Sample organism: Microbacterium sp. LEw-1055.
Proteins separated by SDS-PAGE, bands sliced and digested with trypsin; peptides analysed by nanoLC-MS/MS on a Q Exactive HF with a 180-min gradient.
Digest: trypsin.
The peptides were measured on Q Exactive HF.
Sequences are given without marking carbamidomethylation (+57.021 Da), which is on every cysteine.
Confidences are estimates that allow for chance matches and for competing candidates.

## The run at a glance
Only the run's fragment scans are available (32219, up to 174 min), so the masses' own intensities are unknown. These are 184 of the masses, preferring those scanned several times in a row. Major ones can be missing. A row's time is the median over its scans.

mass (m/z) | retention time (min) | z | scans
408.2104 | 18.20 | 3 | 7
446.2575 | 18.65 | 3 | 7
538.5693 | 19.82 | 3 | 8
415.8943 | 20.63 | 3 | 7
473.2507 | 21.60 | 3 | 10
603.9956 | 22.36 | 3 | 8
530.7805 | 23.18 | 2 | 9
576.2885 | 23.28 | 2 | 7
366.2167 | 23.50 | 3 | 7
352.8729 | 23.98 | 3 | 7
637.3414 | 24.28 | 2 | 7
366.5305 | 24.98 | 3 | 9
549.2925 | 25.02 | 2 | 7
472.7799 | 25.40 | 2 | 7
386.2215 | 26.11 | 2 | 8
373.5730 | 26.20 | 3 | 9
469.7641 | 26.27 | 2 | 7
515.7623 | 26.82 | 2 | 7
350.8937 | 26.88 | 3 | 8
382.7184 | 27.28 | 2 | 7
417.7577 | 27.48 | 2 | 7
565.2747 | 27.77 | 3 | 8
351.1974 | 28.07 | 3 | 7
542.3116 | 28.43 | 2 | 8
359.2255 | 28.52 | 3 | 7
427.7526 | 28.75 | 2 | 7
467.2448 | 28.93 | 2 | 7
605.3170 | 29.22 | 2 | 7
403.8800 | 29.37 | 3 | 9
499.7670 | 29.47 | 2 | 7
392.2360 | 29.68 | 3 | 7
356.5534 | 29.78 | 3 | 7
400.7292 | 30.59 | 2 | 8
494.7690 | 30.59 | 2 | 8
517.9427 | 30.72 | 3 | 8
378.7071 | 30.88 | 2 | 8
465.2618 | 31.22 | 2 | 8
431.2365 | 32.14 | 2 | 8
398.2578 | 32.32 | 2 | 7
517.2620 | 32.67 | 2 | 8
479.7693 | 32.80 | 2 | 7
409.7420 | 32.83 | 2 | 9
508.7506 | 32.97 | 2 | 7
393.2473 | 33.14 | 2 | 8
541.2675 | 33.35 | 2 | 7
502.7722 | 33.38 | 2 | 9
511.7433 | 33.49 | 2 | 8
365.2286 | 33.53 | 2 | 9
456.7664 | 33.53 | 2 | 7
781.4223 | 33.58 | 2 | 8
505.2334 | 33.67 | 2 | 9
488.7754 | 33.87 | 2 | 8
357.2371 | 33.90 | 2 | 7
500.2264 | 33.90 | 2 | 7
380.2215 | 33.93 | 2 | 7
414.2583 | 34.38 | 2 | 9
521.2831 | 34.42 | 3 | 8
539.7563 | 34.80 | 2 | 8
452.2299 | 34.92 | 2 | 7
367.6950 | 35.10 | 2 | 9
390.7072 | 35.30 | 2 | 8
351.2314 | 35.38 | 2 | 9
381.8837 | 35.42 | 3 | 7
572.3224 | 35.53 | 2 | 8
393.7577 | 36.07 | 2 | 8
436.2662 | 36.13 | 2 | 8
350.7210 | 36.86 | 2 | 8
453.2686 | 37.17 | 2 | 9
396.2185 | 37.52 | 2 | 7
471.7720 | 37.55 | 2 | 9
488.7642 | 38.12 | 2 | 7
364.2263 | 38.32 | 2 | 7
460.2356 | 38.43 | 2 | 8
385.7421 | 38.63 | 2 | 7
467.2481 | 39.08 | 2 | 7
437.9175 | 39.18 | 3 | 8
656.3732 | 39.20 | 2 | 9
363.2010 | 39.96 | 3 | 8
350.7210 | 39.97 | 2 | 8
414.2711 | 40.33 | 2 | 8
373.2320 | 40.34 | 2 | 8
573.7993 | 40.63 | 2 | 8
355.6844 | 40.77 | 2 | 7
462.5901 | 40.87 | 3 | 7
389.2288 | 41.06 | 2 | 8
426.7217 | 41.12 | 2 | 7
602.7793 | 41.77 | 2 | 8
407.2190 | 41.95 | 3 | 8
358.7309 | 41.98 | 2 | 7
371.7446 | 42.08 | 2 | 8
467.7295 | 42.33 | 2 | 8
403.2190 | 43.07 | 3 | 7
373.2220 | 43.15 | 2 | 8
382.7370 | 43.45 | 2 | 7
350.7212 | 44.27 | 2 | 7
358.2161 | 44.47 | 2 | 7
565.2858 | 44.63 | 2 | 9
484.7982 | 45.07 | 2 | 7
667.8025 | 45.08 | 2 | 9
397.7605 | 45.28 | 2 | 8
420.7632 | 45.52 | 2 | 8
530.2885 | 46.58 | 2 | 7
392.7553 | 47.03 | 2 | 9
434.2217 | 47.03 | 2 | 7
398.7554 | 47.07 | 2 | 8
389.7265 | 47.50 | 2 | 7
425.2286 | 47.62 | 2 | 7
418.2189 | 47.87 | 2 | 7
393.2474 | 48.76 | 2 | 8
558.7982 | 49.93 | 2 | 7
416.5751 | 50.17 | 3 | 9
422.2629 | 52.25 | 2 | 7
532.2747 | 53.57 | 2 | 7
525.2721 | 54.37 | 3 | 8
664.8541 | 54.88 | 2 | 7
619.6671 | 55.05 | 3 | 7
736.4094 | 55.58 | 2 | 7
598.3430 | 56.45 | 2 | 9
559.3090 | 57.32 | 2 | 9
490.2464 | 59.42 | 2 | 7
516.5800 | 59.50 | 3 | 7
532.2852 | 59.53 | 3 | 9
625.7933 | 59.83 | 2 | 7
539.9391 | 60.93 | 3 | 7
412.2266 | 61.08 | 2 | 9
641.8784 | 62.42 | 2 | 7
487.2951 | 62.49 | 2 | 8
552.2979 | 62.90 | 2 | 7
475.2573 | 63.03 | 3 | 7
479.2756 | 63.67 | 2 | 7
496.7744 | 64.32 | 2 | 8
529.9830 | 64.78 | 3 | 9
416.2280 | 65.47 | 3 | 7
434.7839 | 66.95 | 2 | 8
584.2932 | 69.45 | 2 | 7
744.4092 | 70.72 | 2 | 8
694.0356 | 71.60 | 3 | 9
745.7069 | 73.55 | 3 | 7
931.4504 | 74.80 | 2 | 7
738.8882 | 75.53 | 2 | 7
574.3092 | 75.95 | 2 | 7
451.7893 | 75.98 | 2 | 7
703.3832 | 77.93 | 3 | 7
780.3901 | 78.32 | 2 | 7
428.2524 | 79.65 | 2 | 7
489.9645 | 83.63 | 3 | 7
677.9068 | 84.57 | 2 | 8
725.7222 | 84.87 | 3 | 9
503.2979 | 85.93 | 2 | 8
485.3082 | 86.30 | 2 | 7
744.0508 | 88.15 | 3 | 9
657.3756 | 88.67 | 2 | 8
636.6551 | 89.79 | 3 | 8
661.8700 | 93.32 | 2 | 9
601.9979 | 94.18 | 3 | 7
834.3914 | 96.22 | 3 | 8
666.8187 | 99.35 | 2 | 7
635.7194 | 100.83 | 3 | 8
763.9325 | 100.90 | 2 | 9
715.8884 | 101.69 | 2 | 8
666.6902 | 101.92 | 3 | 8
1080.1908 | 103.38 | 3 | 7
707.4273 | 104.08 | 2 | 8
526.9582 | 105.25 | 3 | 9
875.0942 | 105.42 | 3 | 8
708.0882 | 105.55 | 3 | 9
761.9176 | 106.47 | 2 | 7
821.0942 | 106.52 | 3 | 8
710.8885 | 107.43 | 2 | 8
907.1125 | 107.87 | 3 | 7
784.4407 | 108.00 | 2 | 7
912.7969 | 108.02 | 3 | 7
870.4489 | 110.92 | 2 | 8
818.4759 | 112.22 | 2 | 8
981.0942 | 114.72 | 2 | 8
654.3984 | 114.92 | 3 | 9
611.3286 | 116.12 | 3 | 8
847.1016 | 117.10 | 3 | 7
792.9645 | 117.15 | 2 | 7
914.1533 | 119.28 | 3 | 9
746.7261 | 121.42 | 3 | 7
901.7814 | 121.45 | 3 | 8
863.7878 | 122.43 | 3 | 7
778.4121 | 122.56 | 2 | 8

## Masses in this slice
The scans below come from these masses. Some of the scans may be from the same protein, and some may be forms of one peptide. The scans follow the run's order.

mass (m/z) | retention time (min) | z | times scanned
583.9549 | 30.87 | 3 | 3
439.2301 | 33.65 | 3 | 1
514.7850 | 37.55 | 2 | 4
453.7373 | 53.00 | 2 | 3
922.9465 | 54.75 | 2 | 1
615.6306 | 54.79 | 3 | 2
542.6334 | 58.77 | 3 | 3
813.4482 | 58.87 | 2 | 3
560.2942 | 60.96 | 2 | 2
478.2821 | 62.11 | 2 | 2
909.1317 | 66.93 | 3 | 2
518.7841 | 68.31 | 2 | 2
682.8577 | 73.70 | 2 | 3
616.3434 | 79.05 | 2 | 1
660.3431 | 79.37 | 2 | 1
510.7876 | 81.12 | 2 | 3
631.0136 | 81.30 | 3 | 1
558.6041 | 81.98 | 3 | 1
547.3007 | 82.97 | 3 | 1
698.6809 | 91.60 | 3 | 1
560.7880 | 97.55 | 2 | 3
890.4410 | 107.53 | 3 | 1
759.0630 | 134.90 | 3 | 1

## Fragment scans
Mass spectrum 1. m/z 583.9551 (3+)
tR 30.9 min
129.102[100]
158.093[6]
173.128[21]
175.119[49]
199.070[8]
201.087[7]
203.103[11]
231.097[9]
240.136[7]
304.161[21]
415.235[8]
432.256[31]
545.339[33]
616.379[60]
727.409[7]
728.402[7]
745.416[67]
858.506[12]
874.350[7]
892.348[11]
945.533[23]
Best hit: KTEDDSESIEALKER, 99%
Source protein: dUTPase (NS220_14760, A0A147F597, Microbacterium testaceum)
Fragment annotation: {"y1-NH3": 158.093, "y1": 175.119, "int. EA": 201.087, "int. TE-CO": 203.103, "int. TE": 231.097, "y2": 304.161, "y3-NH3": 415.235, "y3": 432.256, "y4": 545.339, "y5": 616.379, "y6-H2O": 727.409, "y6-NH3": 728.402, "y6": 745.416, "y7": 858.506, "b8-H2O": 874.350, "b8": 892.348, "y8": 945.533}

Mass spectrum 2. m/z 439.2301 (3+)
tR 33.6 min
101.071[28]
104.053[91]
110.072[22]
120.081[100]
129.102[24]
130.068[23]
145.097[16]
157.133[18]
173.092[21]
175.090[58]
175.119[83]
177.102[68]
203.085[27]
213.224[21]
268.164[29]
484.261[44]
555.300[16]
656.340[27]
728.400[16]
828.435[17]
Best hit: MALTATATAATHR, 99%
Fragment annotation: {"imm. M": 104.053, "imm. H": 110.072, "int. TA-CO": 145.097, "int. TA": 173.092, "a2": 175.090, "y1": 175.119, "b2": 203.085, "y4": 484.261, "y5": 555.300, "y6": 656.340, "y8": 828.435}

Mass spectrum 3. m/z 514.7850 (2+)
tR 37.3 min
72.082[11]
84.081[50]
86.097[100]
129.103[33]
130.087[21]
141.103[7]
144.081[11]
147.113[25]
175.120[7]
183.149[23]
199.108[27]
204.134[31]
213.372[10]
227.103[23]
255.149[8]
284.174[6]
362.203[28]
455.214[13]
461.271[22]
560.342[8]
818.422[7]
Best hit: LPEEVVSAGK, 99%
Fragment annotation: {"imm. V": 72.082, "imm. K-NH3": 84.081, "imm. L/I": 86.097, "y1-H2O": 129.103, "y1-NH3": 130.087, "y1": 147.113, "a2": 183.149, "int. PE-CO": 199.108, "y2": 204.134, "int. PE": 227.103, "y4": 362.203, "int. PEEV": 455.214, "y5": 461.271, "y6": 560.342, "y8": 818.422}

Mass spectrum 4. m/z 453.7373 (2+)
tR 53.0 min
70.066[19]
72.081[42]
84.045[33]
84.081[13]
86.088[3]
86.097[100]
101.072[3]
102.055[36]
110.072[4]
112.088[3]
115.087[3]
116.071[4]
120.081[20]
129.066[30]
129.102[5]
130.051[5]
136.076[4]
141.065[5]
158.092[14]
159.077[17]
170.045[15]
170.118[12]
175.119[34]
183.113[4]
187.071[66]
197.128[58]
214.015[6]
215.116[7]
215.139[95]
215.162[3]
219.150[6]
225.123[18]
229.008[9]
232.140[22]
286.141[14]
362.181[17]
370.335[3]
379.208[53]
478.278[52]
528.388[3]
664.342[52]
Best hit: EIGEVFGR, 99%
Fragment annotation: {"imm. V": 72.081, "imm. E-H2O": 84.045, "imm. L/I": 86.097, "a1": 102.055, "imm. R-NH3": 112.088, "imm. F": 120.081, "y1-NH3": 158.092, "int. GE-CO": 159.077, "y1": 175.119, "int. GE": 187.071, "y2-NH3": 215.116, "a2": 215.139, "b2-H2O": 225.123, "y2": 232.140, "int. GEV": 286.141, "y3-NH3": 362.181, "y3": 379.208, "y4": 478.278, "y6": 664.342}

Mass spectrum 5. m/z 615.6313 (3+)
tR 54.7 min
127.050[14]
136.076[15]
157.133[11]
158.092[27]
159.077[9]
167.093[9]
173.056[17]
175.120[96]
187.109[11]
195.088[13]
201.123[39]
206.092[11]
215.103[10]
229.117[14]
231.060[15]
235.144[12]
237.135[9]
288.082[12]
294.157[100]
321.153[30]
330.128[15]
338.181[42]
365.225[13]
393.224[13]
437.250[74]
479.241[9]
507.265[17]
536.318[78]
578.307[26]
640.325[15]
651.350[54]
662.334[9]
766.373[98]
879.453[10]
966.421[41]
Best hit: VGHVNATGDDLDDVVYR, 99%
Fragment annotation: {"imm. Y": 136.076, "y1-NH3": 158.092, "int. TG": 159.077, "int. GH-CO": 167.093, "int. GD": 173.056, "y1": 175.120, "int. DV-CO": 187.109, "int. GH": 195.088, "int. DL-CO": 201.123, "int. DV": 215.103, "int. DL": 229.117, "int. DD": 231.060, "int. HV": 237.135, "int. GDD": 288.082, "b3": 294.157, "y2-NH3": 321.153, "int. DDV": 330.128, "y2": 338.181, "b4": 393.224, "y3": 437.250, "b5": 507.265, "y4": 536.318, "b6": 578.307, "y5": 651.350, "b7-NH3": 662.334, "y6": 766.373, "y7": 879.453, "b10": 966.421}

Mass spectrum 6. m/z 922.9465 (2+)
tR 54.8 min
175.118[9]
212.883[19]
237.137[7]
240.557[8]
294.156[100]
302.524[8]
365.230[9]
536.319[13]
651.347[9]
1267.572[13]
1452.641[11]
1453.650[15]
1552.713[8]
Same neutral mass as scan 5, in a different charge state and at about the same time. Recurring here: scan 5's b3, y1, y4 and y5.
Best hit: VGHVNATGDDLDDVVYR, 90%
Fragment annotation: {"y1": 175.118, "b3": 294.156, "y4": 536.319, "y5": 651.347, "y11": 1267.572, "y13": 1452.641, "y13 iso1": 1453.650}

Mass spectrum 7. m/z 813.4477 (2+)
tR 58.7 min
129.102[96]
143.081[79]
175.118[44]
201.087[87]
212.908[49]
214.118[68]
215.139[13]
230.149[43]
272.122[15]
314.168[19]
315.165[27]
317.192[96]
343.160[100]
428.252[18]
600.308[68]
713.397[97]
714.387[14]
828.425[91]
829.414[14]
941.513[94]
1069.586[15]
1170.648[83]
Best hit: AAAEITKLDLPADAAR, 99%
Fragment annotation: {"b2": 143.081, "y1": 175.118, "int. AE": 201.087, "b3": 214.118, "int. IT": 215.139, "int. TK": 230.149, "int. AAE": 272.122, "int. AEI": 314.168, "a4": 315.165, "y3": 317.192, "b4": 343.160, "y6": 600.308, "y7": 713.397, "y8": 828.425, "y9": 941.513, "y10": 1069.586, "y11": 1170.648}

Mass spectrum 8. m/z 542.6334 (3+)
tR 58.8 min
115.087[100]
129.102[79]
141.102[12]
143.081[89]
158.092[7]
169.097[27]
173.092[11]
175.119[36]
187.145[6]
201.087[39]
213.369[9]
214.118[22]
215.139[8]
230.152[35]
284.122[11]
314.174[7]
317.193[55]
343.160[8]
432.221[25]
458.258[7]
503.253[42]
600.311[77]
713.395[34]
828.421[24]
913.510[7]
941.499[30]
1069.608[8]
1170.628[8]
The same neutral mass as scan 7, in a different charge state and at about the same time. The peaks in common include that scan's b4, y1, y3, y6, y7, y8, y9 and y10.
Best hit: AAAEITKLDLPADAAR, 99%
Fragment annotation: {"a2": 115.087, "int. PA-CO": 141.102, "b2": 143.081, "y1-NH3": 158.092, "int. PA": 169.097, "int. AE-CO": 173.092, "y1": 175.119, "int. IT-CO": 187.145, "int. AE": 201.087, "b3": 214.118, "int. IT": 215.139, "int. TK": 230.152, "int. PAD": 284.122, "y3": 317.193, "b4": 343.160, "y4": 432.221, "int. TKLD": 458.258, "y5": 503.253, "y6": 600.311, "y7": 713.395, "y8": 828.421, "b9": 913.510, "y9": 941.499, "y10": 1069.608}

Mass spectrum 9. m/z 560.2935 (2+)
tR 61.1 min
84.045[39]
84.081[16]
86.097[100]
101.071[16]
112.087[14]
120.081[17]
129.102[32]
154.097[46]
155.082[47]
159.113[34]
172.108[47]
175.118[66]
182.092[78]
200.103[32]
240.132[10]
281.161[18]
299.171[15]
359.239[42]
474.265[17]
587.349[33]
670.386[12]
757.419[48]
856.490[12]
Best hit: QAVSM[Oxidation]IDAIR, 99%
Fragment annotation: {"imm. Q-NH3": 84.045, "imm. L/I": 86.097, "a1": 101.071, "imm. R-NH3": 112.087, "a2": 172.108, "y1": 175.118, "b2-H2O": 182.092, "b2": 200.103, "b3-H2O": 281.161, "b3": 299.171, "y3": 359.239, "y4": 474.265, "y5": 587.349, "y6-CH4SO": 670.386, "y7-CH4SO": 757.419, "y8-CH4SO": 856.490}

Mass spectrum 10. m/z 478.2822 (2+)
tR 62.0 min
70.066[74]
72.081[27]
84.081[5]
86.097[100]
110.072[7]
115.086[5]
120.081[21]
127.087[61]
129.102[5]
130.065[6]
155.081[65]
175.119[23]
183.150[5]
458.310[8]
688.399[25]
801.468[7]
Best hit: GPLTEVLAR, 99%
Fragment annotation: {"imm. P": 70.066, "imm. V": 72.081, "imm. L/I": 86.097, "a2": 127.087, "b2": 155.081, "y1": 175.119, "y4": 458.310, "y6": 688.399}

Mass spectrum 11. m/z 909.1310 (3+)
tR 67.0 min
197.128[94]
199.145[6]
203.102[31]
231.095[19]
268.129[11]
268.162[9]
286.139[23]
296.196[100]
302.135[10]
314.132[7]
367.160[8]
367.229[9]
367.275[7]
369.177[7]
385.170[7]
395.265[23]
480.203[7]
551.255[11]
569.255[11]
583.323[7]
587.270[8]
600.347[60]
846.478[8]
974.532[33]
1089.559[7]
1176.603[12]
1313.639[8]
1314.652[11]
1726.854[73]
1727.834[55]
Best hit: TTTTEAPVVVPGSTAHSDGAFVPVQTR, 90%
Fragment annotation: {"b2": 203.102, "int. APV": 268.162, "b3-H2O": 286.139, "int. PVV": 296.196, "int. TEA": 302.135, "int. PVVV": 395.265, "int. PGSTAH": 551.255, "y5-NH3": 583.323, "b6-H2O": 587.270, "y5": 600.347, "y7": 846.478, "y9": 974.532, "y10": 1089.559, "y11": 1176.603, "y12": 1313.639, "y12 iso1": 1314.652, "y17": 1726.854}

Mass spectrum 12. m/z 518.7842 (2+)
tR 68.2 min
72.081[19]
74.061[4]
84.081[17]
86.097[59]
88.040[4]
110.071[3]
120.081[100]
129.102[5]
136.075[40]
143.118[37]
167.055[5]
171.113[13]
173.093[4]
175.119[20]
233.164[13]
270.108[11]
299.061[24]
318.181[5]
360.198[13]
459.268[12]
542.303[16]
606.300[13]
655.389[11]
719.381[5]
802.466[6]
Best hit: GLFLM[Oxidation]VGQR, 99%
Fragment annotation: {"imm. V": 72.081, "imm. L/I": 86.097, "imm. F": 120.081, "a2": 143.118, "b2": 171.113, "y1": 175.119, "b3": 318.181, "y3": 360.198, "y4": 459.268, "y5-CH4SO": 542.303, "y5": 606.300, "y6-CH4SO": 655.389, "y6": 719.381}

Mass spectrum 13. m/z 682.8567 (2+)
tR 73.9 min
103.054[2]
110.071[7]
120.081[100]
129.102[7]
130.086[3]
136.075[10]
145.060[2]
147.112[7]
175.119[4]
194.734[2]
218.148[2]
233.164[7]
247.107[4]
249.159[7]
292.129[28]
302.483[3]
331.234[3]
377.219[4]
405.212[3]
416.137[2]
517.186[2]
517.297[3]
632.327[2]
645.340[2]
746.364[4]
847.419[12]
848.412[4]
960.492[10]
Best hit: SGFILTNDADLAK, 99%
Source protein: a variant or close relative of Serine hydroxymethyltransferase (glyA, A0A4Y3QGL4, Microbacterium testaceum)
Fragment annotation: {"imm. F": 120.081, "y1-H2O": 129.102, "y1-NH3": 130.086, "b2": 145.060, "y1": 147.112, "y2": 218.148, "b3": 292.129, "y3": 331.234, "a4": 377.219, "b4": 405.212, "int. NDAD": 416.137, "y5": 517.297, "y6": 632.327, "y7": 746.364, "y8": 847.419, "b8": 848.412, "y9": 960.492}

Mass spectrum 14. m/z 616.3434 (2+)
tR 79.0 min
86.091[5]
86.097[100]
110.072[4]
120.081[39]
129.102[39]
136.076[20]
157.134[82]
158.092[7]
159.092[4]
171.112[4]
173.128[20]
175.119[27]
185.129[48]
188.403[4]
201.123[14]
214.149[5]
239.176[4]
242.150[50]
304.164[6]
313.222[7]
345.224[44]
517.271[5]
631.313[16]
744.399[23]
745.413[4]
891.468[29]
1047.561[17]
Best hit: AIGVFLNGDGIR, 99%
Fragment annotation: {"imm. L/I": 86.097, "imm. F": 120.081, "a2": 157.134, "y1-NH3": 158.092, "int. IG": 171.112, "y1": 175.119, "b2": 185.129, "b3": 242.150, "int. GVF": 304.164, "y3": 345.224, "y5": 517.271, "y6": 631.313, "y7": 744.399, "y8": 891.468, "y10": 1047.561}

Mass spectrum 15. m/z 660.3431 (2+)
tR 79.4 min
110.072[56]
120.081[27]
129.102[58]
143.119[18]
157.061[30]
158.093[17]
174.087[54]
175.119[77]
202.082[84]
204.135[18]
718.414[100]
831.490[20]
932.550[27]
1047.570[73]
Best hit: NSADTITSILER, 99%
Fragment annotation: {"y1-NH3": 158.093, "a2": 174.087, "y1": 175.119, "b2": 202.082, "y6": 718.414, "y7": 831.490, "y8": 932.550, "y9": 1047.570}

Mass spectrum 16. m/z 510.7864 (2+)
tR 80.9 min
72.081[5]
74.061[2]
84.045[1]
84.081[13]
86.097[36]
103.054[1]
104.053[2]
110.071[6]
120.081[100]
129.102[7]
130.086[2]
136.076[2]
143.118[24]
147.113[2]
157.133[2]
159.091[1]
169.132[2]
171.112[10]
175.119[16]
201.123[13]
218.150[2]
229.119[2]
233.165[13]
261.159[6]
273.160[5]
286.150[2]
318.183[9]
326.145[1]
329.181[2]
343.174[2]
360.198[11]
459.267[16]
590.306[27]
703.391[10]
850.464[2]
Against scan 12, this peptide measures about 16.00 Da lighter. The peaks in common include that scan's b2, b3, y1, y3 and y4. Shifted by that mass: scan 12's y5 to 590.306, y6 to 703.391.
Best hit: GLFLMVGQR, 99%
Fragment annotation: {"imm. V": 72.081, "imm. Q-NH3": 84.045, "imm. L/I": 86.097, "imm. M": 104.053, "imm. F": 120.081, "a2": 143.118, "b2": 171.112, "y1": 175.119, "int. LF-CO": 233.165, "int. LF": 261.159, "y2-NH3": 286.150, "b3": 318.183, "y3-NH3": 343.174, "y3": 360.198, "y4": 459.267, "y5": 590.306, "y6": 703.391, "y7": 850.464}

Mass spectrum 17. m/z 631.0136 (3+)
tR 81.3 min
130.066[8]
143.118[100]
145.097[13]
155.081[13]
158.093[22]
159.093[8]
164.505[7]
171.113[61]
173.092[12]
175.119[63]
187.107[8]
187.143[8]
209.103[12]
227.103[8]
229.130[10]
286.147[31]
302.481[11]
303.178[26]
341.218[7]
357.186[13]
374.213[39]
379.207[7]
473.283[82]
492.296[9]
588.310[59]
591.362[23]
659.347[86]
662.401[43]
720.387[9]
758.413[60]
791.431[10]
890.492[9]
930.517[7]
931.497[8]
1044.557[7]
Best hit: AVLGLHAPMATAVADVAGAR, 99%
Fragment annotation: {"a2": 143.118, "int. AT-CO": 145.097, "int. AT-H2O": 155.081, "y1-NH3": 158.093, "b2": 171.113, "int. AT": 173.092, "y1": 175.119, "int. HA": 209.103, "y2-NH3": 229.130, "y3": 303.178, "b4": 341.218, "y4-NH3": 357.186, "y4": 374.213, "int. GLHA": 379.207, "y5": 473.283, "y6": 588.310, "b6": 591.362, "y7": 659.347, "b7": 662.401, "y8": 758.413, "b9": 890.492, "b11-H2O": 1044.557}

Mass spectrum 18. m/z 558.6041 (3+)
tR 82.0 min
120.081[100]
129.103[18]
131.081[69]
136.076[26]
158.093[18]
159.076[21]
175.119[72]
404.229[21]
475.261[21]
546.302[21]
Best hit: SAADGFTSFATAAAGATR via the M+1 peak, 90%
Fragment annotation: {"imm. F": 120.081, "a2": 131.081, "y1-NH3": 158.093, "b2": 159.076, "y1": 175.119, "y4": 404.229, "y5": 475.261, "y6": 546.302}

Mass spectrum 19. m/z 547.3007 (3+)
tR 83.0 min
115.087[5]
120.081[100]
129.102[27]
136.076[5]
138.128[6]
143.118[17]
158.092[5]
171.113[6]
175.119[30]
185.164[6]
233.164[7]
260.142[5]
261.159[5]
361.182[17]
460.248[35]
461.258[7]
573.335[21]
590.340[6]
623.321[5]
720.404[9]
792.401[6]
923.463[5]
Best hit: VTMKYPSIFLVGER, 90%
Fragment annotation: {"imm. F": 120.081, "imm. Y": 136.076, "y1-NH3": 158.092, "y1": 175.119, "int. IF-CO": 233.164, "int. MK": 260.142, "int. IF": 261.159, "y3": 361.182, "y4": 460.248, "y5": 573.335, "b5": 623.321, "y6": 720.404}

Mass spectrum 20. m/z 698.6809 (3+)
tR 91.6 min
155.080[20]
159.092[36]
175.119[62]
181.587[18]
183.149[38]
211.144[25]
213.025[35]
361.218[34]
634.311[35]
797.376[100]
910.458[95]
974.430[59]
Best hit: GPFKEDWNPLLYGTDVSR, 90%
Fragment annotation: {"b2": 155.080, "imm. W": 159.092, "y1": 175.119, "int. PL-CO": 183.149, "int. PL": 211.144, "y3": 361.218, "y6": 634.311, "y7": 797.376, "y8": 910.458, "b8": 974.430}

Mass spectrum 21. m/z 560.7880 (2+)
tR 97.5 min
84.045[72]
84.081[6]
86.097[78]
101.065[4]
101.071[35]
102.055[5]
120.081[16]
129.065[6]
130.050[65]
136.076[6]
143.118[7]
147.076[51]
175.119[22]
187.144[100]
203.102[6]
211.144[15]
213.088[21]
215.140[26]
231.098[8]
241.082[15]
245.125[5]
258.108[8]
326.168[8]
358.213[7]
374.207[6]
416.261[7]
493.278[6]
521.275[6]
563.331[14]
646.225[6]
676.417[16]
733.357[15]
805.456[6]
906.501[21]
Best hit: FPLYPDLQQ, 99%
Source protein: Serine hydroxymethyltransferase (glyA, A0A4Y3QGL4, Microbacterium testaceum)
Fragment annotation: {"imm. Q-NH3": 84.045, "imm. L/I": 86.097, "imm. Q": 101.071, "imm. F": 120.081, "y1-H2O": 129.065, "y1-NH3": 130.050, "imm. Y": 136.076, "y1": 147.076, "b2": 245.125, "y2-NH3": 258.108, "int. PDL": 326.168, "b3": 358.213, "int. PLY": 374.207, "a4": 493.278, "b4": 521.275, "b6": 733.357}
Likely co-fragmented peptide: TLTELFGLAR/2 at m/z 560.82, with y1 175.119, b2 215.140, y4 416.261, y5 563.331, y6 676.417, y7 805.456, y8 906.501

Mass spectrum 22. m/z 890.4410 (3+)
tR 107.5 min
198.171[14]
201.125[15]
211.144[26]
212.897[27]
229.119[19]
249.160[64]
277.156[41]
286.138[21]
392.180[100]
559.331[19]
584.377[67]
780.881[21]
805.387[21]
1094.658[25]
Best hit: LYDIVAYGVDPETSLIDMDEVRR, 45%; or LYDIVAYGVDPETSIIDMDEVRR, 15%; or anything else, 40%
Source protein: Serine hydroxymethyltransferase (glyA, A0A4Y3QGL4, Microbacterium testaceum), if the peptide is right
Fragment annotation (best match): {"int. SL": 201.125, "int. DI": 229.119, "a2": 249.160, "b2": 277.156, "b3": 392.180, "y4": 559.331, "y13++": 780.881, "y6": 805.387}

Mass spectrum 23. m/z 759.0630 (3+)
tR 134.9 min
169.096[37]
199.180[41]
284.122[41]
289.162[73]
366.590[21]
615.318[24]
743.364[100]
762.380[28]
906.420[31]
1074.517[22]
Best hit: LIPADFIAFVNPAYPLEDGGR, 60%; or anything else, 40%
Fragment annotation: {"int. PA": 169.096, "a2": 199.180, "int. PAD": 284.122, "y3": 289.162, "int. PADFIA": 615.318, "y7": 743.364, "y8": 906.420, "y10": 1074.517}

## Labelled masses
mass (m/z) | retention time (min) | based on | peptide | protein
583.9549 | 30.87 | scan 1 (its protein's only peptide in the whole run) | KTEDDSESIEALKER | dUTPase (A0A147F597) (rests on one peptide)
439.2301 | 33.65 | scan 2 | MALTATATAATHR | -
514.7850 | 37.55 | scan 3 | LPEEVVSAGK | -
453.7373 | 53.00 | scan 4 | EIGEVFGR | -
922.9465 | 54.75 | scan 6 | VGHVNATGDDLDDVVYR | -
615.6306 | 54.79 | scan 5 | VGHVNATGDDLDDVVYR | -
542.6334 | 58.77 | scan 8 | AAAEITKLDLPADAAR | -
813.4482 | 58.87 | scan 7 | AAAEITKLDLPADAAR | -
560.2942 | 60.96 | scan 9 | QAVSM[Oxidation]IDAIR | -
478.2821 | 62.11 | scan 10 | GPLTEVLAR | -
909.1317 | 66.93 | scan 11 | TTTTEAPVVVPGSTAHSDGAFVPVQTR | -
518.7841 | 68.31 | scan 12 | GLFLM[Oxidation]VGQR | -
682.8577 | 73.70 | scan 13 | SGFILTNDADLAK | a variant or close relative of glyA
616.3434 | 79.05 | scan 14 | AIGVFLNGDGIR | -
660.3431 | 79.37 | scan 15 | NSADTITSILER | -
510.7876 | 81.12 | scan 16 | GLFLMVGQR | -
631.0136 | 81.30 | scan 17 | AVLGLHAPMATAVADVAGAR | -
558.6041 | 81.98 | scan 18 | SAADGFTSFATAAAGATR via the M+1 peak | -
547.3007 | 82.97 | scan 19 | VTMKYPSIFLVGER | -
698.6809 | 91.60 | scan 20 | GPFKEDWNPLLYGTDVSR | -
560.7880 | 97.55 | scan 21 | FPLYPDLQQ | glyA
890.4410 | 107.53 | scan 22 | LYDIVAYGVDPETSLIDMDEVRR (only a guess) | glyA, if the peptide is right
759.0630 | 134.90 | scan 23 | LIPADFIAFVNPAYPLEDGGR (uncertain) | -

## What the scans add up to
- Scans 13 and 21: 2 peptides of Serine hydroxymethyltransferase (glyA, A0A4Y3QGL4, Microbacterium testaceum) or of its close relatives. Scan 22 may belong here too.